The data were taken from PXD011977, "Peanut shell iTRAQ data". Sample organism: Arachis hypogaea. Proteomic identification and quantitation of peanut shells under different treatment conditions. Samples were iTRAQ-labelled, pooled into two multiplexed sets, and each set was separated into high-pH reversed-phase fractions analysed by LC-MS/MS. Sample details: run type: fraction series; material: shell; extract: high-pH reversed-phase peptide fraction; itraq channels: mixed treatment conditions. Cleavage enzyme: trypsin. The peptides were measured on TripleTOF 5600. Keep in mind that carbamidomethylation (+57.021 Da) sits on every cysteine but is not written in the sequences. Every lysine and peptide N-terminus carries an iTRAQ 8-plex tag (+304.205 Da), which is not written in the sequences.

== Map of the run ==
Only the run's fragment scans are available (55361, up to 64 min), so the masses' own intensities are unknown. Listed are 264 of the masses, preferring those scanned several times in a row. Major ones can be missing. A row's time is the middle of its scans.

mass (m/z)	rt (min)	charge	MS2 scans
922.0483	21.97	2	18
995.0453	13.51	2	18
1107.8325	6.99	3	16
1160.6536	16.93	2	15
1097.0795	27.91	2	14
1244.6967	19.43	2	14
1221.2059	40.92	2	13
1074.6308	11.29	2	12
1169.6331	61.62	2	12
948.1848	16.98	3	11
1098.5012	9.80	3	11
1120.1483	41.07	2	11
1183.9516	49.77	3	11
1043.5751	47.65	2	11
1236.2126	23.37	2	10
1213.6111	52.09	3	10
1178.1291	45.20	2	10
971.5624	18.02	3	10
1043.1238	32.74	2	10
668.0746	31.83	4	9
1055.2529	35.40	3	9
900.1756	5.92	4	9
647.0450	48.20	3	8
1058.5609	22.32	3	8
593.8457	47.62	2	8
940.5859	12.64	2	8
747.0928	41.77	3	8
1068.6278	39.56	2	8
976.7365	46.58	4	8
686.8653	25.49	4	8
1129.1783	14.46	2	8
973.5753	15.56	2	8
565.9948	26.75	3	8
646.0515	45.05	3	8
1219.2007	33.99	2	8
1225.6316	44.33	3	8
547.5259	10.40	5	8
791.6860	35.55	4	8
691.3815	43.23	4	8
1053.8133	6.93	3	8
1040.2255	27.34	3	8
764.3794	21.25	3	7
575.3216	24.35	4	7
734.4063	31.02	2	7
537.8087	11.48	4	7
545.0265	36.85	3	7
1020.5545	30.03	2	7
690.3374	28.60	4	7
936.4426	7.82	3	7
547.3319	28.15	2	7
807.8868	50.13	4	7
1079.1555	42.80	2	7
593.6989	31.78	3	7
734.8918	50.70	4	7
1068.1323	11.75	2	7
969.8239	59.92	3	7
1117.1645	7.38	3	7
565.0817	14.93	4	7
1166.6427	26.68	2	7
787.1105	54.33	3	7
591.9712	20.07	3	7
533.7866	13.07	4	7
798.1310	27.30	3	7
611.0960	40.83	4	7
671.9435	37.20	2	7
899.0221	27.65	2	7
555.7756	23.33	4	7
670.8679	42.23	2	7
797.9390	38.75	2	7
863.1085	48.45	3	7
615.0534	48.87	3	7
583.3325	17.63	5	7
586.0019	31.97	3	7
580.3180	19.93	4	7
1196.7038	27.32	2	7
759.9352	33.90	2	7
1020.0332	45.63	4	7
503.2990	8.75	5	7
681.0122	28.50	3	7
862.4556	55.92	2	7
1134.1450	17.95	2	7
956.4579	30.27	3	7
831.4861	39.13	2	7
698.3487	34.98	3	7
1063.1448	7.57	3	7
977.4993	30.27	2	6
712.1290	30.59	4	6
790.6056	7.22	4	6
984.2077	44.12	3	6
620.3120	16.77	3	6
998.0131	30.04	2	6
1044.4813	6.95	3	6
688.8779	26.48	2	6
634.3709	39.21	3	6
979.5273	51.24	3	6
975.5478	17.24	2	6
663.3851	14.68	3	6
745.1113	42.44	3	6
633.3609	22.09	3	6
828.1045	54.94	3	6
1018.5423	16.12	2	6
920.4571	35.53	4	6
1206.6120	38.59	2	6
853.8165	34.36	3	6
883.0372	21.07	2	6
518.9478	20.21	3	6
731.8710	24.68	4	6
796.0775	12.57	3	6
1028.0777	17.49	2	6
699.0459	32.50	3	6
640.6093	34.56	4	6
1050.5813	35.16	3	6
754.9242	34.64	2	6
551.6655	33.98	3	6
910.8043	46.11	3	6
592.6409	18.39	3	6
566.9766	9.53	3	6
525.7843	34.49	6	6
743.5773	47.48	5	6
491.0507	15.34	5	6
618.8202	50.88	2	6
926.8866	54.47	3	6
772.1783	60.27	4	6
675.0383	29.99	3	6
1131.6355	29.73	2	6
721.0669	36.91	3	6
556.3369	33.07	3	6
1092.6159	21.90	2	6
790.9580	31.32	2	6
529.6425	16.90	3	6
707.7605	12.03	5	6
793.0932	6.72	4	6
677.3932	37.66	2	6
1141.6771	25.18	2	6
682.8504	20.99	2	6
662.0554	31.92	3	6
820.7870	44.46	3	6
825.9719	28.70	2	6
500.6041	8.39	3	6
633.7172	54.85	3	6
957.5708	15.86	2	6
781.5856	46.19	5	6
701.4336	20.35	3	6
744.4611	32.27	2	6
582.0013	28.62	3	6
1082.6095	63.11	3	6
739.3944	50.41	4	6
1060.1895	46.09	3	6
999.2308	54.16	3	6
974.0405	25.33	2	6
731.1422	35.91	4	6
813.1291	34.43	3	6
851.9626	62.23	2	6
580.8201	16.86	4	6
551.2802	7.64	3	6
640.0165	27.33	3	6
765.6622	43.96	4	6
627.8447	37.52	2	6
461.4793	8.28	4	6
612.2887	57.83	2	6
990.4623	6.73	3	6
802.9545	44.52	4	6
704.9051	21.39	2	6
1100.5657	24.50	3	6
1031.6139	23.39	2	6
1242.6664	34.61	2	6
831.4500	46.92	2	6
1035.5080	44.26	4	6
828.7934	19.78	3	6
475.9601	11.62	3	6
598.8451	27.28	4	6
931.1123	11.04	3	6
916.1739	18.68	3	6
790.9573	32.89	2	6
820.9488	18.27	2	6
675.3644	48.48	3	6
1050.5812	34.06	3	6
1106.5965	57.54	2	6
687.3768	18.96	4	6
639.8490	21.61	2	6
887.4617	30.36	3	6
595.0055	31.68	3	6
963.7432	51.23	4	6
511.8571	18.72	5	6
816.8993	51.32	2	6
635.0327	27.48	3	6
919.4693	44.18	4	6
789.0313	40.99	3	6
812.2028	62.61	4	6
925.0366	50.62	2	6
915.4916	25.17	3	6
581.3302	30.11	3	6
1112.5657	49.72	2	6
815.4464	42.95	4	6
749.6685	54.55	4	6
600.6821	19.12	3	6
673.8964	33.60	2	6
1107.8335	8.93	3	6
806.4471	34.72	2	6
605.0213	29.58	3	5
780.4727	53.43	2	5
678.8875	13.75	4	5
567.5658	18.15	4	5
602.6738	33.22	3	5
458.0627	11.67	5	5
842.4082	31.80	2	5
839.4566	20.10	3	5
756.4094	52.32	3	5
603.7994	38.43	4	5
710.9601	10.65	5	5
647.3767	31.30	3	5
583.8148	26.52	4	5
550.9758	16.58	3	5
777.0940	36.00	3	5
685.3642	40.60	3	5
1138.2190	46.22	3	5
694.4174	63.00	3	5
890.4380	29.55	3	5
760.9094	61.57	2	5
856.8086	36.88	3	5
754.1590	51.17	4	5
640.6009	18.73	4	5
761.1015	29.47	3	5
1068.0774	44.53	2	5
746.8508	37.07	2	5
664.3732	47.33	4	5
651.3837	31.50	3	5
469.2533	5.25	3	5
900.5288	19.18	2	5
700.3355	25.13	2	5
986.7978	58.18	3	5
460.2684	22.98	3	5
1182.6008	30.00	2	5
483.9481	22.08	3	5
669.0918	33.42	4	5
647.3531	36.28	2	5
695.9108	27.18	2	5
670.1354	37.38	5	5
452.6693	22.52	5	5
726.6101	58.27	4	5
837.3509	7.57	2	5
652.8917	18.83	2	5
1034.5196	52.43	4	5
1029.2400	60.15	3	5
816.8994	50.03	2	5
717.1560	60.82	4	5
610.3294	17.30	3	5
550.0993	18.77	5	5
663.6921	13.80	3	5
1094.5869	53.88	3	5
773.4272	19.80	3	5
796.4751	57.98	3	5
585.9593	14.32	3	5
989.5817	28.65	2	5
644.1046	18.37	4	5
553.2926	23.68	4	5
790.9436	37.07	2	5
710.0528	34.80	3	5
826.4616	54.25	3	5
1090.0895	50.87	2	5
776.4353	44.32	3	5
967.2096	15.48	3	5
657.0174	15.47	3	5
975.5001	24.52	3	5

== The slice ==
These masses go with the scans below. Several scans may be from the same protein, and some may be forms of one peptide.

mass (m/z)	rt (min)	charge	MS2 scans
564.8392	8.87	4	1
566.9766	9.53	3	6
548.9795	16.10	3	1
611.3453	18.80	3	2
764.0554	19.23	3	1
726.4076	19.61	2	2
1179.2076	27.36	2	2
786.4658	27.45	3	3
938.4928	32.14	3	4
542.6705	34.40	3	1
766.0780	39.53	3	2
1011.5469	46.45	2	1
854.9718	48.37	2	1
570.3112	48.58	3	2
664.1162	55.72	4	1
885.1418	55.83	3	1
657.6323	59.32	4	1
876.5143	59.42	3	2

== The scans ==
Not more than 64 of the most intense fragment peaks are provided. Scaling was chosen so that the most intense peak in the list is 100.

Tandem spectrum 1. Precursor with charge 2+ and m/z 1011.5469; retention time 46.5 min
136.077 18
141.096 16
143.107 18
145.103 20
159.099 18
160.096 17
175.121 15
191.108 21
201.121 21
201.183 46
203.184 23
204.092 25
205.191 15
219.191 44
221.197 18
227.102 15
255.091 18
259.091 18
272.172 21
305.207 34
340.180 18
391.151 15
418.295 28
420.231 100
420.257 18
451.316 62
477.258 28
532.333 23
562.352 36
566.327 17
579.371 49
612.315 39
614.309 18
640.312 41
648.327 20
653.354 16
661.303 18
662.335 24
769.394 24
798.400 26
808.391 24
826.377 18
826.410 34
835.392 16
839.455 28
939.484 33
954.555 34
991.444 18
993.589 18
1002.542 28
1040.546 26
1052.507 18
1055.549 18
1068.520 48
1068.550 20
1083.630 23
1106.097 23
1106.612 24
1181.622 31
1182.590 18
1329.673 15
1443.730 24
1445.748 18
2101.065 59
Candidates, best first: {"DGYWIEIFDQK": 0.99}
From: Lactoylglutathione lyase (Ahy_A03g016950, A0A445E4T5)
Matched peaks:
136.077 18 Imm-Y
141.096 16 none
143.107 18 none
145.103 20 none
159.099 18 none
160.096 17 none
175.121 15 none
191.108 21 none
201.121 21 none
201.183 46 none
203.184 23 none
204.092 25 none
205.191 15 none
219.191 44 none
221.197 18 none
227.102 15 none
255.091 18 none
259.091 18 none
272.172 21 none
305.207 34 none
340.180 18 none
391.151 15 none
418.295 28 none
420.231 100 b1+
420.257 18 none
451.316 62 y1+
477.258 28 b2+
532.333 23 none
562.352 36 y2-NH3+
566.327 17 none
579.371 49 y2+
612.315 39 none
614.309 18 none
640.312 41 none
648.327 20 none
653.354 16 none
661.303 18 none
662.335 24 none
769.394 24 none
798.400 26 a4+
808.391 24 b4-H2O+
826.377 18 none
826.410 34 b4+
835.392 16 none
839.455 28 none
939.484 33 b5+
954.555 34 y5+
991.444 18 none
993.589 18 none
1002.542 28 precursor-H2O++
1040.546 26 none
1052.507 18 none
1055.549 18 none
1068.520 48 b6+
1068.550 20 none
1083.630 23 none
1106.097 23 none
1106.612 24 none
1181.622 31 b7+
1182.590 18 none
1329.673 15 none
1443.730 24 b9+
1445.748 18 none
2101.065 59 none

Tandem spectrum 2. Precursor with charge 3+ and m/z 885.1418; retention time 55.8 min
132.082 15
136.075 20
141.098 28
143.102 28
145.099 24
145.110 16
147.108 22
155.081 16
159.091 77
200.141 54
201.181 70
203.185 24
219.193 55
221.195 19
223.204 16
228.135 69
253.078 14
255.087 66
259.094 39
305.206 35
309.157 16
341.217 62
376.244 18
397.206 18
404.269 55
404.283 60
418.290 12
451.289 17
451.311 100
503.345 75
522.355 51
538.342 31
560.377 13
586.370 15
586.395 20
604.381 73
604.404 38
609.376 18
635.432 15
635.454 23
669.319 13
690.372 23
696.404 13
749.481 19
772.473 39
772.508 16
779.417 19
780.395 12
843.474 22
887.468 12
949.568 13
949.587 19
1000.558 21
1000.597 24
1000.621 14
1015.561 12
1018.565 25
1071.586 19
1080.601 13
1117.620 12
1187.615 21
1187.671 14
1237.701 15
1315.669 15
Candidates, best first: {"VVTPAIDATTNWMWQLAK": 0.99}
From: Lipoxygenase (Ahy_A09g045390, A0A445BMA0)
Matched peaks:
132.082 15 none
136.075 20 none
141.098 28 none
143.102 28 none
145.099 24 none
145.110 16 none
147.108 22 none
155.081 16 none
159.091 77 Imm-W
200.141 54 none
201.181 70 none
203.185 24 none
219.193 55 none
221.195 19 none
223.204 16 none
228.135 69 none
253.078 14 none
255.087 66 none
259.094 39 none
305.206 35 none
309.157 16 none
341.217 62 none
376.244 18 none
397.206 18 internal-PAID
404.269 55 none
404.283 60 b1+
418.290 12 none
451.289 17 none
451.311 100 y1+
503.345 75 b2+
522.355 51 y2+
538.342 31 none
560.377 13 none
586.370 15 none
586.395 20 b3-H2O+
604.381 73 none
604.404 38 b3+
609.376 18 none
635.432 15 y3+
635.454 23 none
669.319 13 none
690.372 23 none
696.404 13 none
749.481 19 none
772.473 39 b5+
772.508 16 none
779.417 19 none
780.395 12 none
843.474 22 none
887.468 12 none
949.568 13 y5+
949.587 19 none
1000.558 21 none
1000.597 24 b7+
1000.621 14 none
1015.561 12 none
1018.565 25 none
1071.586 19 none
1080.601 13 y6+
1117.620 12 none
1187.615 21 none
1187.671 14 none
1237.701 15 none
1315.669 15 none

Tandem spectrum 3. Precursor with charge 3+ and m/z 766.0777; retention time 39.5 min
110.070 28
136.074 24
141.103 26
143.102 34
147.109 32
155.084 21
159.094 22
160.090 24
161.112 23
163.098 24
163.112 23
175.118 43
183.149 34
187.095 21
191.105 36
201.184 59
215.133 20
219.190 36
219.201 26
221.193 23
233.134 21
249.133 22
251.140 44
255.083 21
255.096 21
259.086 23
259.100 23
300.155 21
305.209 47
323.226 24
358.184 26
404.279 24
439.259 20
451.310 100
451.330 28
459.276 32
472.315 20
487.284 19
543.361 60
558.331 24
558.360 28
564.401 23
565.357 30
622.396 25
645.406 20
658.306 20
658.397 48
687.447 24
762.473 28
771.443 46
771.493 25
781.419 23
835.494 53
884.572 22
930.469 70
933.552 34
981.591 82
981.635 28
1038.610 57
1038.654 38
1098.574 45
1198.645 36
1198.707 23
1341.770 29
Candidates, best first: {"PGVQEDPACGPLLDAIAIR": 0.99}
From: DUF642 domain-containing protein (Ahy_A08g040392, A0A445BZF1)
Matched peaks:
110.070 28 none
136.074 24 none
141.103 26 none
143.102 34 none
147.109 32 none
155.084 21 none
159.094 22 none
160.090 24 none
161.112 23 none
163.098 24 none
163.112 23 none
175.118 43 y1+
183.149 34 none
187.095 21 none
191.105 36 none
201.184 59 none
215.133 20 none
219.190 36 none
219.201 26 none
221.193 23 none
233.134 21 none
249.133 22 none
251.140 44 none
255.083 21 none
255.096 21 none
259.086 23 none
259.100 23 none
300.155 21 internal-LDA
305.209 47 cleaved tag
323.226 24 none
358.184 26 none
404.279 24 none
439.259 20 none
451.310 100 none
451.330 28 none
459.276 32 none
472.315 20 y4+
487.284 19 none
543.361 60 y5+
558.331 24 none
558.360 28 b3+
564.401 23 none
565.357 30 none
622.396 25 none
645.406 20 none
658.306 20 none
658.397 48 y6+
687.447 24 none
762.473 28 none
771.443 46 none
771.493 25 none
781.419 23 none
835.494 53 none
884.572 22 y8+
930.469 70 b6+
933.552 34 none
981.591 82 y9+
981.635 28 none
1038.610 57 y10+
1038.654 38 none
1098.574 45 b8+
1198.645 36 y11+
1198.707 23 none
1341.770 29 none

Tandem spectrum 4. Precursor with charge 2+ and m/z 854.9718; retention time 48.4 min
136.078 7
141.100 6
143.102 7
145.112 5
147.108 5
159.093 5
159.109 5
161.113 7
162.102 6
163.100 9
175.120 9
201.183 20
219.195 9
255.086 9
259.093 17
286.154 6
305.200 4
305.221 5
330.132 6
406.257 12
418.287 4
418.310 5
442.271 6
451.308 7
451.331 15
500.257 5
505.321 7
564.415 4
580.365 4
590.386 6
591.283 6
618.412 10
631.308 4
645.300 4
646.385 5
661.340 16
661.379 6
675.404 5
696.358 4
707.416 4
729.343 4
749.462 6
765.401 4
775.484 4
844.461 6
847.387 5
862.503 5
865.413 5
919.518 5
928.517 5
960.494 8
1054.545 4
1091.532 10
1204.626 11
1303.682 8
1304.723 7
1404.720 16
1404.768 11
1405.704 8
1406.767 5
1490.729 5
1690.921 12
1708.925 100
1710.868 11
Candidates, best first: {"TVLMLADQMINR": 0.99}
From: non-specific serine/threonine protein kinase (Ahy_B01g054965, A0A445AUM5)
Matched peaks:
136.078 7 none
141.100 6 none
143.102 7 none
145.112 5 none
147.108 5 none
159.093 5 none
159.109 5 none
161.113 7 none
162.102 6 none
163.100 9 none
175.120 9 y1+
201.183 20 none
219.195 9 none
255.086 9 none
259.093 17 none
286.154 6 none
305.200 4 none
305.221 5 none
330.132 6 none
406.257 12 b1+
418.287 4 none
418.310 5 none
442.271 6 none
451.308 7 none
451.331 15 none
500.257 5 none
505.321 7 b2+
564.415 4 none
580.365 4 none
590.386 6 none
591.283 6 none
618.412 10 b3+
631.308 4 none
645.300 4 none
646.385 5 none
661.340 16 y5+
661.379 6 none
675.404 5 none
696.358 4 none
707.416 4 none
729.343 4 none
749.462 6 b4+
765.401 4 none
775.484 4 none
844.461 6 none
847.387 5 none
862.503 5 none
865.413 5 none
919.518 5 none
928.517 5 none
960.494 8 y8+
1054.545 4 none
1091.532 10 y9+
1204.626 11 y10+
1303.682 8 y11+
1304.723 7 none
1404.720 16 none
1404.768 11 none
1405.704 8 none
1406.767 5 none
1490.729 5 none
1690.921 12 none
1708.925 100 none
1710.868 11 none

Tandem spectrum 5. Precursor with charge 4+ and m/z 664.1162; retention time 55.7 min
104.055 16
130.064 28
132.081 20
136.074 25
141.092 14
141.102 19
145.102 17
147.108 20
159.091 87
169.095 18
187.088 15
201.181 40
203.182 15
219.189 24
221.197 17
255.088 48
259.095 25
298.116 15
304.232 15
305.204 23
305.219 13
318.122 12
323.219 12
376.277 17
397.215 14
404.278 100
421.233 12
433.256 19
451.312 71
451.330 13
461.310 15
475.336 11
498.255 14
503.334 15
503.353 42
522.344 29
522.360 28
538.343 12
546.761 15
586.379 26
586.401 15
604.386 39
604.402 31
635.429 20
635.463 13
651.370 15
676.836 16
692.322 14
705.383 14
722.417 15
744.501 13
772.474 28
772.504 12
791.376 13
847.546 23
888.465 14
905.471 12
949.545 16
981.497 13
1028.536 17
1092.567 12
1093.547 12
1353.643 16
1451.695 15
The same neutral mass as scan 2, in a different charge state and at about the same time. Shared peaks include that scan's b1+, b2+, b3+, b5+, y1+, y2+ and y3+.
Candidates, best first: {"VVTPAIDATTNWMWQLAK": 0.90}
From: Lipoxygenase (Ahy_A09g045390, A0A445BMA0)
Matched peaks:
104.055 16 Imm-M
130.064 28 none
132.081 20 none
136.074 25 none
141.092 14 none
141.102 19 none
145.102 17 none
147.108 20 none
159.091 87 Imm-W
169.095 18 none
187.088 15 none
201.181 40 none
203.182 15 none
219.189 24 none
221.197 17 none
255.088 48 none
259.095 25 none
298.116 15 none
304.232 15 none
305.204 23 none
305.219 13 none
318.122 12 none
323.219 12 none
376.277 17 a1+
397.215 14 none
404.278 100 b1+
421.233 12 none
433.256 19 none
451.312 71 y1+
451.330 13 none
461.310 15 none
475.336 11 none
498.255 14 none
503.334 15 none
503.353 42 b2+
522.344 29 none
522.360 28 y2+
538.343 12 none
546.761 15 none
586.379 26 b3-H2O+
586.401 15 none
604.386 39 none
604.402 31 b3+
635.429 20 y3+
635.463 13 none
651.370 15 none
676.836 16 none
692.322 14 none
705.383 14 none
722.417 15 none
744.501 13 none
772.474 28 b5+
772.504 12 none
791.376 13 none
847.546 23 none
888.465 14 none
905.471 12 none
949.545 16 none
981.497 13 none
1028.536 17 none
1092.567 12 none
1093.547 12 none
1353.643 16 none
1451.695 15 none

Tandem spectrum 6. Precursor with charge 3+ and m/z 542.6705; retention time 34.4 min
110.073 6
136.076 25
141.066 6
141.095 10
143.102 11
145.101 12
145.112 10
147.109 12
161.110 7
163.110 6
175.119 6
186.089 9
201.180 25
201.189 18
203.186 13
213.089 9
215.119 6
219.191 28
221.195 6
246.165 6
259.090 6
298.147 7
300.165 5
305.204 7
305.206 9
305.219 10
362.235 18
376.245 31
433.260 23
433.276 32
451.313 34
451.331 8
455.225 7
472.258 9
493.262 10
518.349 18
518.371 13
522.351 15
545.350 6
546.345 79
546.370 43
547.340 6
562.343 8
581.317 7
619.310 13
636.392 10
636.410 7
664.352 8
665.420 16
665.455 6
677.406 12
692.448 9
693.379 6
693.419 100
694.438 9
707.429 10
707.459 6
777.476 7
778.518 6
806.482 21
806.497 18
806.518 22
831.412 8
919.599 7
Candidates, best first: {"AGLFLLANAK": 0.99}
From: Enhancer of mRNA-decapping protein 4 WD40 repeat region domain-containing protein (Ahy_A04g021050, A0A445DJA4)
Matched peaks:
110.073 6 none
136.076 25 none
141.066 6 none
141.095 10 none
143.102 11 none
145.101 12 none
145.112 10 none
147.109 12 none
161.110 7 none
163.110 6 none
175.119 6 none
186.089 9 none
201.180 25 none
201.189 18 none
203.186 13 none
213.089 9 none
215.119 6 none
219.191 28 none
221.195 6 none
246.165 6 none
259.090 6 none
298.147 7 none
300.165 5 none
305.204 7 none
305.206 9 none
305.219 10 none
362.235 18 none
376.245 31 b1+
433.260 23 none
433.276 32 b2+
451.313 34 y1+
451.331 8 none
455.225 7 none
472.258 9 none
493.262 10 none
518.349 18 a3+
518.371 13 none
522.351 15 y2+
545.350 6 none
546.345 79 b3+
546.370 43 none
547.340 6 none
562.343 8 none
581.317 7 none
619.310 13 none
636.392 10 y3+
636.410 7 none
664.352 8 none
665.420 16 a4+
665.455 6 none
677.406 12 none
692.448 9 none
693.379 6 none
693.419 100 b4+
694.438 9 none
707.429 10 y4+
707.459 6 none
777.476 7 none
778.518 6 none
806.482 21 none
806.497 18 b5+
806.518 22 none
831.412 8 none
919.599 7 b6+

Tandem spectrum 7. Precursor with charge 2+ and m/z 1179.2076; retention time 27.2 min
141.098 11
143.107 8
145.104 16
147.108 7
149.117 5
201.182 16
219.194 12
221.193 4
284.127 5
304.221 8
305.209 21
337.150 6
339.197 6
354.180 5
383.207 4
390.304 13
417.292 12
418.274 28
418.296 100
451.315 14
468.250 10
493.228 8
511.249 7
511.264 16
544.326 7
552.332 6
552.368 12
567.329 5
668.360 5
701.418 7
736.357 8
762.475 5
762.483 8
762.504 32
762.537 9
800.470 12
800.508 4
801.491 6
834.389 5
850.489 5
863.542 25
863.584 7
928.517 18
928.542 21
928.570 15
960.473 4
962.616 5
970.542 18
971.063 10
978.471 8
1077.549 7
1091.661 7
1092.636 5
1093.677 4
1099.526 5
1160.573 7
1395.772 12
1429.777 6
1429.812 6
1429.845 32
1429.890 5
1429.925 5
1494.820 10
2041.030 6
Candidates, best first: {"LPGEVQPQLEVTPITK": 0.99}
From: Enhancer of mRNA-decapping protein 4 WD40 repeat region domain-containing protein (Ahy_A04g021050, A0A445DJA4)
Matched peaks:
141.098 11 none
143.107 8 none
145.104 16 none
147.108 7 none
149.117 5 none
201.182 16 none
219.194 12 none
221.193 4 none
284.127 5 none
304.221 8 none
305.209 21 none
337.150 6 none
339.197 6 none
354.180 5 none
383.207 4 none
390.304 13 a1+
417.292 12 none
418.274 28 none
418.296 100 b1+
451.315 14 y1+
468.250 10 none
493.228 8 none
511.249 7 internal-PGEVQ
511.264 16 none
544.326 7 none
552.332 6 none
552.368 12 y2+
567.329 5 none
668.360 5 internal-PQLEVT
701.418 7 b4+
736.357 8 none
762.475 5 none
762.483 8 none
762.504 32 y4+
762.537 9 none
800.470 12 b5+
800.508 4 none
801.491 6 none
834.389 5 none
850.489 5 none
863.542 25 y5+
863.584 7 none
928.517 18 none
928.542 21 b6+
928.570 15 none
960.473 4 none
962.616 5 y6+
970.542 18 y15++
971.063 10 none
978.471 8 none
1077.549 7 none
1091.661 7 y7+
1092.636 5 none
1093.677 4 none
1099.526 5 none
1160.573 7 none
1395.772 12 b10+
1429.777 6 none
1429.812 6 none
1429.845 32 y10+
1429.890 5 none
1429.925 5 none
1494.820 10 b11+
2041.030 6 none

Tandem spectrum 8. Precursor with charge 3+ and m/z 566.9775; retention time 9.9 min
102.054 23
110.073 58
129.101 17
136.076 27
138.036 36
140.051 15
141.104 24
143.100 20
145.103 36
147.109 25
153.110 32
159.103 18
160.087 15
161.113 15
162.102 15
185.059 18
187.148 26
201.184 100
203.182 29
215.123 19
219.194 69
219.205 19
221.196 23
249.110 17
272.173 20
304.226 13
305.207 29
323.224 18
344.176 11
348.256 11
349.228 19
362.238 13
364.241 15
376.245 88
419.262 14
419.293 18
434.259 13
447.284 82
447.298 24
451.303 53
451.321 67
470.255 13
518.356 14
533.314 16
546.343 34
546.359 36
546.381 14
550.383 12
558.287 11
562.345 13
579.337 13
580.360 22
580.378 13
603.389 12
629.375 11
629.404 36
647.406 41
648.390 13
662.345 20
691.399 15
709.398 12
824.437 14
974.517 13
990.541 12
Candidates, best first: {"AAVTIDDEEK": 0.98}
From: Uncharacterized protein (Ahy_B03g062459, A0A444ZUC3)
Matched peaks:
102.054 23 Imm-E
110.073 58 none
129.101 17 none
136.076 27 none
138.036 36 none
140.051 15 none
141.104 24 none
143.100 20 none
145.103 36 none
147.109 25 none
153.110 32 none
159.103 18 none
160.087 15 none
161.113 15 none
162.102 15 none
185.059 18 none
187.148 26 none
201.184 100 none
203.182 29 none
215.123 19 none
219.194 69 none
219.205 19 none
221.196 23 none
249.110 17 none
272.173 20 none
304.226 13 none
305.207 29 none
323.224 18 none
344.176 11 none
348.256 11 a1+
349.228 19 none
362.238 13 none
364.241 15 none
376.245 88 b1+
419.262 14 none
419.293 18 a2+
434.259 13 none
447.284 82 b2+
447.298 24 none
451.303 53 none
451.321 67 y1+
470.255 13 none
518.356 14 a3+
533.314 16 none
546.343 34 none
546.359 36 b3+
546.381 14 none
550.383 12 none
558.287 11 none
562.345 13 y2-H2O+
579.337 13 none
580.360 22 y2+
580.378 13 none
603.389 12 none
629.375 11 none
629.404 36 b4-H2O+
647.406 41 b4+
648.390 13 none
662.345 20 y9++
691.399 15 y3-H2O+
709.398 12 y3+
824.437 14 y4+
974.517 13 none
990.541 12 b7+

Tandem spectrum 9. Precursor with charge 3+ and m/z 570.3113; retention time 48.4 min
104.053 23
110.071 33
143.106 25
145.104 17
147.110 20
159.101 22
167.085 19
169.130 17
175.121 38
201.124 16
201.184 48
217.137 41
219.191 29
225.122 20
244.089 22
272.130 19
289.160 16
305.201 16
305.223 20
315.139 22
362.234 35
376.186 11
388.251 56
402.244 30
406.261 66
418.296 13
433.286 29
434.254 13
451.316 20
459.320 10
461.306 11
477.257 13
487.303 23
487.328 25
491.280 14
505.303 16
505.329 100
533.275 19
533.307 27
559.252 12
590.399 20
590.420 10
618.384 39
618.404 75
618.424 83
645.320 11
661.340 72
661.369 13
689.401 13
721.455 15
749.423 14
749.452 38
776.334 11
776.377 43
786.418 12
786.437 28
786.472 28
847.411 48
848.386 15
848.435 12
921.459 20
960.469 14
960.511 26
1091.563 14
Same neutral mass as scan 4, at another charge and at about the same time. Recurring here: scan 4's b1+, b2+, b3+, b4+, y1+, y5+ and y8+.
Candidates, best first: {"TVLMLADQMINR": 0.99}
From: non-specific serine/threonine protein kinase (Ahy_B01g054965, A0A445AUM5)
Matched peaks:
104.053 23 Imm-M
110.071 33 none
143.106 25 none
145.104 17 none
147.110 20 none
159.101 22 none
167.085 19 none
169.130 17 none
175.121 38 y1+
201.124 16 none
201.184 48 none
217.137 41 none
219.191 29 none
225.122 20 none
244.089 22 none
272.130 19 y2-NH3+
289.160 16 y2+
305.201 16 none
305.223 20 none
315.139 22 none
362.234 35 none
376.186 11 none
388.251 56 none
402.244 30 y3+
406.261 66 b1+
418.296 13 none
433.286 29 none
434.254 13 none
451.316 20 none
459.320 10 none
461.306 11 none
477.257 13 none
487.303 23 none
487.328 25 b2-H2O+
491.280 14 none
505.303 16 none
505.329 100 b2+
533.275 19 none
533.307 27 none
559.252 12 none
590.399 20 none
590.420 10 a3+
618.384 39 none
618.404 75 b3+
618.424 83 none
645.320 11 none
661.340 72 y5+
661.369 13 none
689.401 13 none
721.455 15 a4+
749.423 14 none
749.452 38 b4+
776.334 11 none
776.377 43 y6+
786.418 12 none
786.437 28 none
786.472 28 none
847.411 48 y7+
848.386 15 none
848.435 12 none
921.459 20 none
960.469 14 none
960.511 26 y8+
1091.563 14 none

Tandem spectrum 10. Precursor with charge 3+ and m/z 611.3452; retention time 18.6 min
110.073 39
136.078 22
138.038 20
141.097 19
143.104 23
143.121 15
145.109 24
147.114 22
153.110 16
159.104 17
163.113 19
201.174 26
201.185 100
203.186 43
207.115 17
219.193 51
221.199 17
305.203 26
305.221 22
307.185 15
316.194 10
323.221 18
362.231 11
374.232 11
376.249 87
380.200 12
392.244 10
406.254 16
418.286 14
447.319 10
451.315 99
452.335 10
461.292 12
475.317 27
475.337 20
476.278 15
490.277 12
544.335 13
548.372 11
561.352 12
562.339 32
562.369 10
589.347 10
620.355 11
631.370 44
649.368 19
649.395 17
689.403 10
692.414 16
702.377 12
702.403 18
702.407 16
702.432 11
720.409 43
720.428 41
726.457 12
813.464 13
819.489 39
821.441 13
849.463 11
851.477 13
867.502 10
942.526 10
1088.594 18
Candidates, best first: {"AVSSAVAESFQK": 0.99}
From: Enhancer of mRNA-decapping protein 4 WD40 repeat region domain-containing protein (Ahy_A04g021050, A0A445DJA4)
Matched peaks:
110.073 39 none
136.078 22 none
138.038 20 none
141.097 19 none
143.104 23 none
143.121 15 none
145.109 24 none
147.114 22 none
153.110 16 none
159.104 17 none
163.113 19 none
201.174 26 none
201.185 100 none
203.186 43 none
207.115 17 none
219.193 51 none
221.199 17 none
305.203 26 none
305.221 22 none
307.185 15 none
316.194 10 none
323.221 18 none
362.231 11 none
374.232 11 none
376.249 87 b1+
380.200 12 none
392.244 10 none
406.254 16 none
418.286 14 none
447.319 10 a2+
451.315 99 y1+
452.335 10 none
461.292 12 none
475.317 27 b2+
475.337 20 none
476.278 15 none
490.277 12 none
544.335 13 b3-H2O+
548.372 11 none
561.352 12 none
562.339 32 none
562.369 10 none
589.347 10 none
620.355 11 none
631.370 44 b4-H2O+
649.368 19 none
649.395 17 b4+
689.403 10 none
692.414 16 none
702.377 12 none
702.403 18 none
702.407 16 b5-H2O+
702.432 11 none
720.409 43 none
720.428 41 b5+
726.457 12 y3+
813.464 13 y4+
819.489 39 b6+
821.441 13 none
849.463 11 none
851.477 13 none
867.502 10 none
942.526 10 y5+
1088.594 18 b9-H2O+

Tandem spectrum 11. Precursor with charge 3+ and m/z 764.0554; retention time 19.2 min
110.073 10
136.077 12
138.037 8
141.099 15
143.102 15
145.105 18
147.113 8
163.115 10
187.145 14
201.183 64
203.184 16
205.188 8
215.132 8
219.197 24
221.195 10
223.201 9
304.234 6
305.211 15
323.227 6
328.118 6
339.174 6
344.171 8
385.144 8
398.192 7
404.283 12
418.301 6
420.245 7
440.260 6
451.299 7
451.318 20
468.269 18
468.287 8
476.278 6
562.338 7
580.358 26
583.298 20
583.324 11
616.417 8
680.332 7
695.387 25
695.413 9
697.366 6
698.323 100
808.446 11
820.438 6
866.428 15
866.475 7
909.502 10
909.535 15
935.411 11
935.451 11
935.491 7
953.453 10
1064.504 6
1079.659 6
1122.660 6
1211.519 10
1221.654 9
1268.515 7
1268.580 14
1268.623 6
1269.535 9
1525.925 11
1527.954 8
Candidates, best first: {"YDDPASEEGITLDEK": 0.99}
From: SART-1 family protein (Ahy_A04g021487, A0A445DKH3)
Matched peaks:
110.073 10 none
136.077 12 Imm-Y
138.037 8 none
141.099 15 none
143.102 15 none
145.105 18 none
147.113 8 none
163.115 10 none
187.145 14 none
201.183 64 none
203.184 16 none
205.188 8 none
215.132 8 none
219.197 24 none
221.195 10 none
223.201 9 none
304.234 6 none
305.211 15 cleaved tag
323.227 6 none
328.118 6 none
339.174 6 none
344.171 8 none
385.144 8 none
398.192 7 none
404.283 12 none
418.301 6 none
420.245 7 none
440.260 6 none
451.299 7 none
451.318 20 y1+
468.269 18 b1+
468.287 8 none
476.278 6 none
562.338 7 none
580.358 26 y2+
583.298 20 b2+
583.324 11 none
616.417 8 none
680.332 7 b3-H2O+
695.387 25 y3+
695.413 9 none
697.366 6 none
698.323 100 b3+
808.446 11 none
820.438 6 none
866.428 15 b5+
866.475 7 none
909.502 10 none
909.535 15 y5+
935.411 11 none
935.451 11 b6-H2O+
935.491 7 none
953.453 10 b6+
1064.504 6 b7-H2O+
1079.659 6 none
1122.660 6 none
1211.519 10 b8+
1221.654 9 none
1268.515 7 none
1268.580 14 b9+
1268.623 6 none
1269.535 9 none
1525.925 11 none
1527.954 8 none

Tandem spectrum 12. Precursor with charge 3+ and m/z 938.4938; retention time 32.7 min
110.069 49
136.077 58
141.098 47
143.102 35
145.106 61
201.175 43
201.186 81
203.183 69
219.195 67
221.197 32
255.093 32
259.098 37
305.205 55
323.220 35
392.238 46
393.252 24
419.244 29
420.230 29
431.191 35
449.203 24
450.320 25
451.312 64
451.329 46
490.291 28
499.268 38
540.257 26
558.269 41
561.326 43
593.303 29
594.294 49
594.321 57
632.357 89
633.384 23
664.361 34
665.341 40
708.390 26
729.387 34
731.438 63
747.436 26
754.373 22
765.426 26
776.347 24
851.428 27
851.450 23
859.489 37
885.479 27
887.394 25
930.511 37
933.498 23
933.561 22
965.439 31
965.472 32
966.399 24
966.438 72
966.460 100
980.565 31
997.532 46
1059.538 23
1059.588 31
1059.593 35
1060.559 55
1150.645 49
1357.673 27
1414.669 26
Candidates, best first: {"NAAAVQAELLGIGESSPAGSM[Oxidation]SK isolated at M+1": 0.75, "anything else": 0.25}
From: Eukaryotic translation initiation factor 2A (Ahy_B10g102878, A0A444X2Q7), if the peptide is right
Matched peaks:
110.069 49 none
136.077 58 none
141.098 47 none
143.102 35 none
145.106 61 none
201.175 43 none
201.186 81 none
203.183 69 none
219.195 67 none
221.197 32 none
255.093 32 none
259.098 37 none
305.205 55 none
323.220 35 none
392.238 46 none
393.252 24 none
419.244 29 none
420.230 29 none
431.191 35 none
449.203 24 none
450.320 25 none
451.312 64 y1+
451.329 46 none
490.291 28 b2+
499.268 38 y7++
540.257 26 none
558.269 41 none
561.326 43 b3+
593.303 29 none
594.294 49 none
594.321 57 none
632.357 89 b4+
633.384 23 none
664.361 34 none
665.341 40 none
708.390 26 none
729.387 34 none
731.438 63 b5+
747.436 26 none
754.373 22 none
765.426 26 none
776.347 24 none
851.428 27 none
851.450 23 none
859.489 37 b6+
885.479 27 none
887.394 25 none
930.511 37 none
933.498 23 none
933.561 22 none
965.439 31 none
965.472 32 none
966.399 24 none
966.438 72 none
966.460 100 none
980.565 31 none
997.532 46 y7+
1059.538 23 none
1059.588 31 b8+
1059.593 35 none
1060.559 55 none
1150.645 49 none
1357.673 27 y11+
1414.669 26 none

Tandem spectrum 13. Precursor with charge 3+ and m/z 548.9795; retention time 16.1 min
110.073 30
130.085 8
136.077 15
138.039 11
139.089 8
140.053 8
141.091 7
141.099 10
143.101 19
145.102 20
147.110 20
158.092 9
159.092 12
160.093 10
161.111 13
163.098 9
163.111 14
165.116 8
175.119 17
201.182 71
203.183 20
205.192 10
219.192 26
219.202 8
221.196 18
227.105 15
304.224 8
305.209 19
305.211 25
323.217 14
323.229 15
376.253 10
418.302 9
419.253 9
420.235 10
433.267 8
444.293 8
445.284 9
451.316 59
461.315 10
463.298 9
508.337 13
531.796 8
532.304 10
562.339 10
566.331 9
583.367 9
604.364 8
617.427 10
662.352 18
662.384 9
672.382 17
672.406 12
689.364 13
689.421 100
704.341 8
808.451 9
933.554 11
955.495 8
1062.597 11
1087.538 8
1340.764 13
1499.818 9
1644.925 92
Candidates, best first: {"RLDFPEMK isolated at M+1": 0.99}
From: Lactoylglutathione lyase (Ahy_A03g016950, A0A445E4T5)
Matched peaks:
110.073 30 none
130.085 8 none
136.077 15 none
138.039 11 none
139.089 8 none
140.053 8 none
141.091 7 none
141.099 10 none
143.101 19 none
145.102 20 none
147.110 20 none
158.092 9 none
159.092 12 none
160.093 10 none
161.111 13 none
163.098 9 none
163.111 14 none
165.116 8 none
175.119 17 none
201.182 71 none
203.183 20 none
205.192 10 none
219.192 26 none
219.202 8 none
221.196 18 none
227.105 15 none
304.224 8 none
305.209 19 none
305.211 25 cleaved tag
323.217 14 none
323.229 15 none
376.253 10 none
418.302 9 none
419.253 9 none
420.235 10 none
433.267 8 none
444.293 8 none
445.284 9 none
451.316 59 y1+
461.315 10 b1+
463.298 9 none
508.337 13 none
531.796 8 b6++
532.304 10 none
562.339 10 none
566.331 9 none
583.367 9 none
604.364 8 none
617.427 10 none
662.352 18 none
662.384 9 none
672.382 17 none
672.406 12 none
689.364 13 none
689.421 100 b3+
704.341 8 none
808.451 9 y4+
933.554 11 none
955.495 8 none
1062.597 11 none
1087.538 8 none
1340.764 13 none
1499.818 9 none
1644.925 92 none

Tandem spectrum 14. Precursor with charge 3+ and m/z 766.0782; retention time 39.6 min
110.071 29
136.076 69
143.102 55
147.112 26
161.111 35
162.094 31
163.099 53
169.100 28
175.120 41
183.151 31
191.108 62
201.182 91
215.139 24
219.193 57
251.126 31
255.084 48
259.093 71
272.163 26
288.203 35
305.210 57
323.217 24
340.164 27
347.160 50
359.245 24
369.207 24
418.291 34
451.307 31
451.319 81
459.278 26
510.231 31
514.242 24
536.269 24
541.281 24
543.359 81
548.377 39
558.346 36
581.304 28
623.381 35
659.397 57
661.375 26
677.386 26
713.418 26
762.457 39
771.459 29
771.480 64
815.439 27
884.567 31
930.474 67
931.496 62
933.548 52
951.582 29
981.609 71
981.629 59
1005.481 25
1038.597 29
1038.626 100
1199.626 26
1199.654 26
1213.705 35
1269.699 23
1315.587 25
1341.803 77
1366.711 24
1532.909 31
Same precursor as scan 3 and at about the same time. Shared peaks include scan 3's b3+, b6+, y1+, y5+, y8+, y9+ and y10+.
Candidates, best first: {"PGVQEDPACGPLLDAIAIR": 0.99}
From: DUF642 domain-containing protein (Ahy_A08g040392, A0A445BZF1)
Matched peaks:
110.071 29 none
136.076 69 none
143.102 55 none
147.112 26 none
161.111 35 none
162.094 31 none
163.099 53 none
169.100 28 none
175.120 41 y1+
183.151 31 none
191.108 62 none
201.182 91 none
215.139 24 none
219.193 57 none
251.126 31 none
255.084 48 none
259.093 71 none
272.163 26 none
288.203 35 y2+
305.210 57 none
323.217 24 none
340.164 27 none
347.160 50 none
359.245 24 y3+
369.207 24 none
418.291 34 none
451.307 31 none
451.319 81 none
459.278 26 b2+
510.231 31 none
514.242 24 none
536.269 24 none
541.281 24 none
543.359 81 y5+
548.377 39 none
558.346 36 b3+
581.304 28 none
623.381 35 none
659.397 57 none
661.375 26 none
677.386 26 none
713.418 26 none
762.457 39 none
771.459 29 none
771.480 64 y7+
815.439 27 none
884.567 31 y8+
930.474 67 b6+
931.496 62 none
933.548 52 none
951.582 29 none
981.609 71 y9+
981.629 59 none
1005.481 25 none
1038.597 29 none
1038.626 100 y10+
1199.626 26 none
1199.654 26 none
1213.705 35 none
1269.699 23 y12+
1315.587 25 none
1341.803 77 none
1366.711 24 none
1532.909 31 none

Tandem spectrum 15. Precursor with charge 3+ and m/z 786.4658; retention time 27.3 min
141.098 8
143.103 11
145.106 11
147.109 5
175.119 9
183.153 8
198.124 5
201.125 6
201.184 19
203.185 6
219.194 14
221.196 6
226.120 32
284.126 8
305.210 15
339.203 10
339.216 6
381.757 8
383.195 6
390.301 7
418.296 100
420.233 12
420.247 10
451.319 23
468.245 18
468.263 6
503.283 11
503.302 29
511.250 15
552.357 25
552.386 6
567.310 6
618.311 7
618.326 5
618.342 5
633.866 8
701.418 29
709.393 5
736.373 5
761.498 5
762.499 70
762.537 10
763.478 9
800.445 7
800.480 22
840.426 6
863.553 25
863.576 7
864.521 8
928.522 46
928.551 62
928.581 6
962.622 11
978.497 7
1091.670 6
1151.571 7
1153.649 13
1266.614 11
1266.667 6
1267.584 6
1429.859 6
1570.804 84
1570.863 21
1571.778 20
The same neutral mass as scan 7, at another charge and at about the same time. Shared peaks include that scan's b6+, y1+, y2+, y4+, y5+, y6+, y7+ and y10+.
Candidates, best first: {"LPGEVQPQLEVTPITK": 0.99}
From: Enhancer of mRNA-decapping protein 4 WD40 repeat region domain-containing protein (Ahy_A04g021050, A0A445DJA4)
Matched peaks:
141.098 8 none
143.103 11 none
145.106 11 none
147.109 5 none
175.119 9 none
183.153 8 none
198.124 5 internal-QP-CO
201.125 6 internal-VT
201.184 19 none
203.185 6 none
219.194 14 none
221.196 6 none
226.120 32 internal-QP
284.126 8 internal-PGE
305.210 15 none
339.203 10 internal-PQL
339.216 6 none
381.757 8 y4++
383.195 6 internal-PGEV
390.301 7 a1+
418.296 100 b1+
420.233 12 none
420.247 10 none
451.319 23 y1+
468.245 18 internal-PQLE
468.263 6 none
503.283 11 none
503.302 29 none
511.250 15 internal-PGEVQ
552.357 25 y2+
552.386 6 none
567.310 6 none
618.311 7 none
618.326 5 none
618.342 5 none
633.866 8 none
701.418 29 b4+
709.393 5 none
736.373 5 none
761.498 5 none
762.499 70 y4+
762.537 10 none
763.478 9 none
800.445 7 none
800.480 22 b5+
840.426 6 none
863.553 25 y5+
863.576 7 none
864.521 8 none
928.522 46 none
928.551 62 b6+
928.581 6 none
962.622 11 y6+
978.497 7 none
1091.670 6 y7+
1151.571 7 none
1153.649 13 b8+
1266.614 11 none
1266.667 6 none
1267.584 6 none
1429.859 6 y10+
1570.804 84 none
1570.863 21 none
1571.778 20 none

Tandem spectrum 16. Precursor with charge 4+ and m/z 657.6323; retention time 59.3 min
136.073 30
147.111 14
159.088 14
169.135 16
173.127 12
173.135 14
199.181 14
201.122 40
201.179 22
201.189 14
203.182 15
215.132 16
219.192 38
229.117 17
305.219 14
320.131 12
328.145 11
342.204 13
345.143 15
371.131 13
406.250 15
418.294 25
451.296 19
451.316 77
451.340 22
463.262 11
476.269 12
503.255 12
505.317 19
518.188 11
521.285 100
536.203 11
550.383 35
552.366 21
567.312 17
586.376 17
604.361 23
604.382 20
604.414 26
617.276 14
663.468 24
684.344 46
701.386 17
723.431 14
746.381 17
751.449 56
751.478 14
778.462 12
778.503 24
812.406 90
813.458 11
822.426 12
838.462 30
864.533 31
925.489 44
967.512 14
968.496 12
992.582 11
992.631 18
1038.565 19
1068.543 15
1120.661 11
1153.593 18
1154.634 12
Candidates, best first: {"LSVFLQQSFEGPVLDLVK": 0.90}
From: GB1/RHD3-type G domain-containing protein (Ahy_A03g011504, A0A445DQX3)
Matched peaks:
136.073 30 none
147.111 14 none
159.088 14 none
169.135 16 none
173.127 12 none
173.135 14 none
199.181 14 none
201.122 40 none
201.179 22 none
201.189 14 none
203.182 15 none
215.132 16 none
219.192 38 none
229.117 17 none
305.219 14 none
320.131 12 none
328.145 11 none
342.204 13 none
345.143 15 none
371.131 13 none
406.250 15 none
418.294 25 b1+
451.296 19 none
451.316 77 y1+
451.340 22 none
463.262 11 none
476.269 12 none
503.255 12 none
505.317 19 none
518.188 11 none
521.285 100 none
536.203 11 none
550.383 35 y2+
552.366 21 none
567.312 17 none
586.376 17 none
604.361 23 none
604.382 20 none
604.414 26 none
617.276 14 none
663.468 24 y3+
684.344 46 none
701.386 17 none
723.431 14 none
746.381 17 none
751.449 56 none
751.478 14 none
778.462 12 none
778.503 24 none
812.406 90 none
813.458 11 none
822.426 12 none
838.462 30 none
864.533 31 none
925.489 44 none
967.512 14 none
968.496 12 none
992.582 11 none
992.631 18 none
1038.565 19 none
1068.543 15 none
1120.661 11 b7+
1153.593 18 none
1154.634 12 none

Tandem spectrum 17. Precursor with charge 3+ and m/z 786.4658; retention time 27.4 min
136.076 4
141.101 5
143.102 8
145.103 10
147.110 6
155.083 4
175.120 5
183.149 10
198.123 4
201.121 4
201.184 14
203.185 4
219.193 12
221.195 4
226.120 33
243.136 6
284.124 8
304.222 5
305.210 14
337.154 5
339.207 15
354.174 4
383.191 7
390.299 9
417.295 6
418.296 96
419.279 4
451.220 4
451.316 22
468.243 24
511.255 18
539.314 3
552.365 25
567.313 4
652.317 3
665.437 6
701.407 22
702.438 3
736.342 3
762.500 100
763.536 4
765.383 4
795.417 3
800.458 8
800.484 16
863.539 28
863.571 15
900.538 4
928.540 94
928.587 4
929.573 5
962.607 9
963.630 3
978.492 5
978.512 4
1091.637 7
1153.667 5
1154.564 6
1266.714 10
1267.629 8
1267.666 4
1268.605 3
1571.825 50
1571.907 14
The same precursor as scan 15 and at about the same time. Shared peaks include that scan's b5+, b6+, b8+, y1+, y2+, y4+, y5+ and y6+.
Candidates, best first: {"LPGEVQPQLEVTPITK": 0.99}
From: Enhancer of mRNA-decapping protein 4 WD40 repeat region domain-containing protein (Ahy_A04g021050, A0A445DJA4)
Matched peaks:
136.076 4 none
141.101 5 none
143.102 8 none
145.103 10 none
147.110 6 none
155.083 4 none
175.120 5 none
183.149 10 none
198.123 4 none
201.121 4 internal-VT
201.184 14 none
203.185 4 none
219.193 12 none
221.195 4 none
226.120 33 none
243.136 6 none
284.124 8 internal-PGE
304.222 5 none
305.210 14 cleaved tag
337.154 5 none
339.207 15 none
354.174 4 internal-QPQ
383.191 7 internal-PGEV
390.299 9 a1+
417.295 6 none
418.296 96 b1+
419.279 4 none
451.220 4 none
451.316 22 y1+
468.243 24 internal-PQLE
511.255 18 none
539.314 3 none
552.365 25 y2+
567.313 4 internal-PQLEV
652.317 3 none
665.437 6 y3+
701.407 22 b4+
702.438 3 none
736.342 3 none
762.500 100 y4+
763.536 4 none
765.383 4 none
795.417 3 none
800.458 8 none
800.484 16 b5+
863.539 28 y5+
863.571 15 none
900.538 4 a6+
928.540 94 b6+
928.587 4 none
929.573 5 none
962.607 9 y6+
963.630 3 none
978.492 5 none
978.512 4 none
1091.637 7 none
1153.667 5 b8+
1154.564 6 none
1266.714 10 b9+
1267.629 8 none
1267.666 4 none
1268.605 3 none
1571.825 50 none
1571.907 14 none

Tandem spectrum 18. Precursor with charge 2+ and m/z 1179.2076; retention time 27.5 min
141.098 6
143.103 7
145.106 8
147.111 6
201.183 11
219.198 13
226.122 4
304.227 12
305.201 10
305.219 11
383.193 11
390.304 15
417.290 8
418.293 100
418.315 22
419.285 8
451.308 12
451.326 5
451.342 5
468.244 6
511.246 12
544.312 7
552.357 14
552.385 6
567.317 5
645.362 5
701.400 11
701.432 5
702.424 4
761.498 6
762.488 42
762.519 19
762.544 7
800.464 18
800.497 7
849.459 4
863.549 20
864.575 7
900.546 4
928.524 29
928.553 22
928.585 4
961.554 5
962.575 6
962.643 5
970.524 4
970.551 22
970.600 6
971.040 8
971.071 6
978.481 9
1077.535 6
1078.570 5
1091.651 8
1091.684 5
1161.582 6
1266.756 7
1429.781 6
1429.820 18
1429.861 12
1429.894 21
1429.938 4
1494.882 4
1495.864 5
Same precursor as scan 7 and at about the same time. Recurring here: scan 7's b6+, y1+, y2+, y4+, y5+, y7+, y10+ and y15++.
Candidates, best first: {"LPGEVQPQLEVTPITK": 0.99}
From: Enhancer of mRNA-decapping protein 4 WD40 repeat region domain-containing protein (Ahy_A04g021050, A0A445DJA4)
Matched peaks:
141.098 6 none
143.103 7 none
145.106 8 none
147.111 6 none
201.183 11 none
219.198 13 none
226.122 4 none
304.227 12 none
305.201 10 none
305.219 11 none
383.193 11 internal-PGEV
390.304 15 a1+
417.290 8 none
418.293 100 b1+
418.315 22 none
419.285 8 none
451.308 12 none
451.326 5 y1+
451.342 5 none
468.244 6 internal-PQLE
511.246 12 internal-PGEVQ
544.312 7 none
552.357 14 y2+
552.385 6 none
567.317 5 none
645.362 5 none
701.400 11 b4+
701.432 5 none
702.424 4 none
761.498 6 none
762.488 42 y4+
762.519 19 none
762.544 7 none
800.464 18 none
800.497 7 b5+
849.459 4 none
863.549 20 y5+
864.575 7 none
900.546 4 a6+
928.524 29 none
928.553 22 b6+
928.585 4 none
961.554 5 y15-H2O++
962.575 6 none
962.643 5 none
970.524 4 none
970.551 22 y15++
970.600 6 none
971.040 8 none
971.071 6 none
978.481 9 none
1077.535 6 none
1078.570 5 none
1091.651 8 y7+
1091.684 5 none
1161.582 6 none
1266.756 7 b9+
1429.781 6 none
1429.820 18 none
1429.861 12 y10+
1429.894 21 none
1429.938 4 none
1494.882 4 none
1495.864 5 none

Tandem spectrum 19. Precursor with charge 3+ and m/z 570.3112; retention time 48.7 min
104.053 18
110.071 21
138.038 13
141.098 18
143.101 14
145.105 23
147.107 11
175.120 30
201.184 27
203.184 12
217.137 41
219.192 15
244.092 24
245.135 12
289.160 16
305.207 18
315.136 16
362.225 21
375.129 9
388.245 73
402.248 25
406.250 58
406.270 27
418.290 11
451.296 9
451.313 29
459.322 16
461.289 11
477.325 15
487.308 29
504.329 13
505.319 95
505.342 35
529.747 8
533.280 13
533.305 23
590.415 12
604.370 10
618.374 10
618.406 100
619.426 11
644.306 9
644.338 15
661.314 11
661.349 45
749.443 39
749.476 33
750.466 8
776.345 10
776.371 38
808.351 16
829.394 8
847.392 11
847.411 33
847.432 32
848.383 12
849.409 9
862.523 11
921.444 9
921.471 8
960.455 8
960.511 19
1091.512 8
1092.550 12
Same precursor as scan 9 and at about the same time. Recurring here: that scan's b4+, y1+, y2+, y3+, y5+, y6+, y7+ and y8+.
Candidates, best first: {"TVLMLADQMINR": 0.99}
From: non-specific serine/threonine protein kinase (Ahy_B01g054965, A0A445AUM5)
Matched peaks:
104.053 18 Imm-M
110.071 21 none
138.038 13 none
141.098 18 none
143.101 14 none
145.105 23 none
147.107 11 none
175.120 30 y1+
201.184 27 none
203.184 12 none
217.137 41 none
219.192 15 none
244.092 24 none
245.135 12 none
289.160 16 y2+
305.207 18 none
315.136 16 none
362.225 21 none
375.129 9 internal-DQM
388.245 73 none
402.248 25 y3+
406.250 58 none
406.270 27 none
418.290 11 none
451.296 9 none
451.313 29 none
459.322 16 none
461.289 11 none
477.325 15 a2+
487.308 29 none
504.329 13 none
505.319 95 b2+
505.342 35 none
529.747 8 none
533.280 13 y4+
533.305 23 none
590.415 12 a3+
604.370 10 none
618.374 10 none
618.406 100 b3+
619.426 11 none
644.306 9 y5-NH3+
644.338 15 none
661.314 11 none
661.349 45 y5+
749.443 39 b4+
749.476 33 none
750.466 8 none
776.345 10 none
776.371 38 y6+
808.351 16 none
829.394 8 y7-H2O+
847.392 11 none
847.411 33 y7+
847.432 32 none
848.383 12 none
849.409 9 none
862.523 11 b5+
921.444 9 none
921.471 8 none
960.455 8 none
960.511 19 y8+
1091.512 8 none
1092.550 12 none

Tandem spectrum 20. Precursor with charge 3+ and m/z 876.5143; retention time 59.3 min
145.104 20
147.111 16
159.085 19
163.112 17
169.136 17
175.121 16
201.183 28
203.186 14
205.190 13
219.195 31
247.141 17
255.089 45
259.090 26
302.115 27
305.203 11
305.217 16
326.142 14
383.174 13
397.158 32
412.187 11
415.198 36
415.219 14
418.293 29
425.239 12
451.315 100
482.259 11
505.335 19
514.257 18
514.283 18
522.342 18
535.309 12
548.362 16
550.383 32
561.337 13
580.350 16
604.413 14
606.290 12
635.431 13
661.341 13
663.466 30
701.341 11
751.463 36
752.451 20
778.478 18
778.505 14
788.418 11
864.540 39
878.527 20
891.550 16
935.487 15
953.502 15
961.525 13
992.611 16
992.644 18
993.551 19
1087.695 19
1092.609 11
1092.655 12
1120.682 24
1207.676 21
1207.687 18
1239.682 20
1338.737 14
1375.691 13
Same neutral mass as scan 16, in a different charge state and at about the same time. The peaks in common include that scan's b1+, b7+, y1+, y2+ and y3+.
Candidates, best first: {"LSVFLQQSFEGPVLDLVK": 0.99}
From: GB1/RHD3-type G domain-containing protein (Ahy_A03g011504, A0A445DQX3)
Matched peaks:
145.104 20 none
147.111 16 none
159.085 19 none
163.112 17 none
169.136 17 none
175.121 16 none
201.183 28 none
203.186 14 none
205.190 13 none
219.195 31 none
247.141 17 none
255.089 45 none
259.090 26 none
302.115 27 none
305.203 11 none
305.217 16 none
326.142 14 none
383.174 13 none
397.158 32 none
412.187 11 none
415.198 36 none
415.219 14 none
418.293 29 b1+
425.239 12 internal-PVLD
451.315 100 y1+
482.259 11 none
505.335 19 b2+
514.257 18 none
514.283 18 none
522.342 18 none
535.309 12 none
548.362 16 none
550.383 32 y2+
561.337 13 none
580.350 16 none
604.413 14 none
606.290 12 none
635.431 13 none
661.341 13 none
663.466 30 y3+
701.341 11 none
751.463 36 b4+
752.451 20 none
778.478 18 none
778.505 14 y4+
788.418 11 none
864.540 39 b5+
878.527 20 none
891.550 16 none
935.487 15 none
953.502 15 none
961.525 13 none
992.611 16 b6+
992.644 18 none
993.551 19 none
1087.695 19 y7+
1092.609 11 none
1092.655 12 none
1120.682 24 b7+
1207.676 21 none
1207.687 18 b8+
1239.682 20 none
1338.737 14 none
1375.691 13 none

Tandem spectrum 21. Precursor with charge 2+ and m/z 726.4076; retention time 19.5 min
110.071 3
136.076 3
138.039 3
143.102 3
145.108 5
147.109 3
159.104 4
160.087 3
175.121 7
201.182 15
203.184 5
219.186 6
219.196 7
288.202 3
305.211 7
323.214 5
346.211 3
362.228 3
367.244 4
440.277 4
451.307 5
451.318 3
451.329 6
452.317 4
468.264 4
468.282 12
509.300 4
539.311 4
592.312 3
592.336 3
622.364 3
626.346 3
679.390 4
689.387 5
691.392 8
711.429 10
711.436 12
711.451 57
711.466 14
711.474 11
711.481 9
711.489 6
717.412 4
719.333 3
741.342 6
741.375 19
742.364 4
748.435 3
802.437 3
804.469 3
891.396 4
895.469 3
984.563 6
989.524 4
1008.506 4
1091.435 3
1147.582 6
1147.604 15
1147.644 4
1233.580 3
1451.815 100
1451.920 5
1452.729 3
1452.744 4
Candidates, best first: {"YASDPGLVLGR": 0.99}
From: Enhancer of mRNA-decapping protein 4 WD40 repeat region domain-containing protein (Ahy_A04g021050, A0A445DJA4)
Matched peaks:
110.071 3 none
136.076 3 Imm-Y
138.039 3 none
143.102 3 none
145.108 5 none
147.109 3 none
159.104 4 none
160.087 3 none
175.121 7 y1+
201.182 15 none
203.184 5 none
219.186 6 none
219.196 7 none
288.202 3 none
305.211 7 none
323.214 5 none
346.211 3 none
362.228 3 none
367.244 4 none
440.277 4 a1+
451.307 5 none
451.318 3 none
451.329 6 none
452.317 4 none
468.264 4 none
468.282 12 b1+
509.300 4 none
539.311 4 b2+
592.312 3 none
592.336 3 none
622.364 3 none
626.346 3 b3+
679.390 4 none
689.387 5 none
691.392 8 none
711.429 10 none
711.436 12 none
711.451 57 y7+
711.466 14 none
711.474 11 none
711.481 9 none
711.489 6 none
717.412 4 precursor-H2O++
719.333 3 none
741.342 6 none
741.375 19 b4+
742.364 4 none
748.435 3 none
802.437 3 none
804.469 3 none
891.396 4 none
895.469 3 none
984.563 6 y10+
989.524 4 none
1008.506 4 none
1091.435 3 none
1147.582 6 none
1147.604 15 none
1147.644 4 none
1233.580 3 none
1451.815 100 precursor+
1451.920 5 none
1452.729 3 none
1452.744 4 none

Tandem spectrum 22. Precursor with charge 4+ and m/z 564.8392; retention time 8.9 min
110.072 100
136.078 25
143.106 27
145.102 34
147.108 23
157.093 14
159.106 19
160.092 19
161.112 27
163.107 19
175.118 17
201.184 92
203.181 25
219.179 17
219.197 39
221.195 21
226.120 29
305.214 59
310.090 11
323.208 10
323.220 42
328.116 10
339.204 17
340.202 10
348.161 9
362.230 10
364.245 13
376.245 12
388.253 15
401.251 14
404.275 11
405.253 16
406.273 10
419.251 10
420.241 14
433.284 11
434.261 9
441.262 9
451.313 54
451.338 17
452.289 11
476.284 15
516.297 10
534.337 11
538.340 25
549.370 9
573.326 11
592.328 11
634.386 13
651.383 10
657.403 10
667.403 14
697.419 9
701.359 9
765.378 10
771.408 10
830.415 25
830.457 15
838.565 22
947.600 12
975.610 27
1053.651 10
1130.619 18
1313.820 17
Candidates, best first: {"TKHPQLLYESK": 0.99}
From: non-specific serine/threonine protein kinase (Ahy_B01g054965, A0A445AUM5)
Matched peaks:
110.072 100 Imm-H
136.078 25 Imm-Y
143.106 27 none
145.102 34 none
147.108 23 none
157.093 14 none
159.106 19 none
160.092 19 none
161.112 27 none
163.107 19 none
175.118 17 none
201.184 92 none
203.181 25 none
219.179 17 none
219.197 39 none
221.195 21 none
226.120 29 none
305.214 59 cleaved tag
310.090 11 none
323.208 10 none
323.220 42 none
328.116 10 none
339.204 17 internal-PQL
340.202 10 none
348.161 9 none
362.230 10 none
364.245 13 none
376.245 12 none
388.253 15 none
401.251 14 none
404.275 11 none
405.253 16 none
406.273 10 none
419.251 10 none
420.241 14 none
433.284 11 none
434.261 9 none
441.262 9 none
451.313 54 y1+
451.338 17 none
452.289 11 none
476.284 15 none
516.297 10 none
534.337 11 none
538.340 25 y2+
549.370 9 none
573.326 11 none
592.328 11 none
634.386 13 none
651.383 10 none
657.403 10 b6++
667.403 14 y3+
697.419 9 none
701.359 9 none
765.378 10 none
771.408 10 none
830.415 25 none
830.457 15 y4+
838.565 22 b2+
947.600 12 none
975.610 27 b3+
1053.651 10 none
1130.619 18 none
1313.820 17 b6+

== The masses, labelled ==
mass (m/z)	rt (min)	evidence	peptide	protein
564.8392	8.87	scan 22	TKHPQLLYESK	non-specific serine/threonine protein kinase (A0A445AUM5)
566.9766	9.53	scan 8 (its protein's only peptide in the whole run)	AAVTIDDEEK	Uncharacterized protein (A0A444ZUC3) (rests on one peptide)
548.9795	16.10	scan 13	RLDFPEMK isolated at M+1	Lactoylglutathione lyase (A0A445E4T5)
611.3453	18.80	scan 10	AVSSAVAESFQK	Enhancer of mRNA-decapping protein 4 WD40 repeat region domain-containing protein (A0A445DJA4)
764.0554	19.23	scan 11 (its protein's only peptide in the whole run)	YDDPASEEGITLDEK	SART-1 family protein (A0A445DKH3) (rests on one peptide)
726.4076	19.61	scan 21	YASDPGLVLGR	Enhancer of mRNA-decapping protein 4 WD40 repeat region domain-containing protein (A0A445DJA4)
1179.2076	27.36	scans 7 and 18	LPGEVQPQLEVTPITK	Enhancer of mRNA-decapping protein 4 WD40 repeat region domain-containing protein (A0A445DJA4)
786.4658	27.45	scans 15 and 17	LPGEVQPQLEVTPITK	Enhancer of mRNA-decapping protein 4 WD40 repeat region domain-containing protein (A0A445DJA4)
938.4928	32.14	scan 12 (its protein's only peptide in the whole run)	NAAAVQAELLGIGESSPAGSM[Oxidation]SK isolated at M+1 (uncertain)	Eukaryotic translation initiation factor 2A (A0A444X2Q7), if the peptide is right (rests on one peptide)
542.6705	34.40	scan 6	AGLFLLANAK	Enhancer of mRNA-decapping protein 4 WD40 repeat region domain-containing protein (A0A445DJA4)
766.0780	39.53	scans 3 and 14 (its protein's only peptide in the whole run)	PGVQEDPACGPLLDAIAIR	DUF642 domain-containing protein (A0A445BZF1) (rests on one peptide)
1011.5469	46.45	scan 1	DGYWIEIFDQK	Lactoylglutathione lyase (A0A445E4T5)
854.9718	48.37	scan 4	TVLMLADQMINR	non-specific serine/threonine protein kinase (A0A445AUM5)
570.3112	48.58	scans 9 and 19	TVLMLADQMINR	non-specific serine/threonine protein kinase (A0A445AUM5)
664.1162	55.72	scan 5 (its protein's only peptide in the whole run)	VVTPAIDATTNWMWQLAK	Lipoxygenase (A0A445BMA0) (rests on one peptide)
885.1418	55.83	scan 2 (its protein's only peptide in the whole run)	VVTPAIDATTNWMWQLAK	Lipoxygenase (A0A445BMA0) (rests on one peptide)
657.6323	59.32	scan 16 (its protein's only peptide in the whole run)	LSVFLQQSFEGPVLDLVK	GB1/RHD3-type G domain-containing protein (A0A445DQX3) (rests on one peptide)
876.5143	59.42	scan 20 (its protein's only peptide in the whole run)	LSVFLQQSFEGPVLDLVK	GB1/RHD3-type G domain-containing protein (A0A445DQX3) (rests on one peptide)

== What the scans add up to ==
- Scans 1 and 13: 2 peptides of Lactoylglutathione lyase (Ahy_A03g016950, A0A445E4T5). These scans cover residues 108-115 and 222-232 of its 242 residues.
- Scans 4, 9, 19 and 22: 2 peptides of non-specific serine/threonine protein kinase (Ahy_B01g054965, A0A445AUM5). These scans cover residues 44-54 and 104-115 of its 454 residues.
- Scans 6, 7, 10, 15, 17, 18 and 21: 4 peptides of Enhancer of mRNA-decapping protein 4 WD40 repeat region domain-containing protein (Ahy_A04g021050, A0A445DJA4). These scans cover residues 267-293, 590-599 and 1163-1174 of its 1461 residues.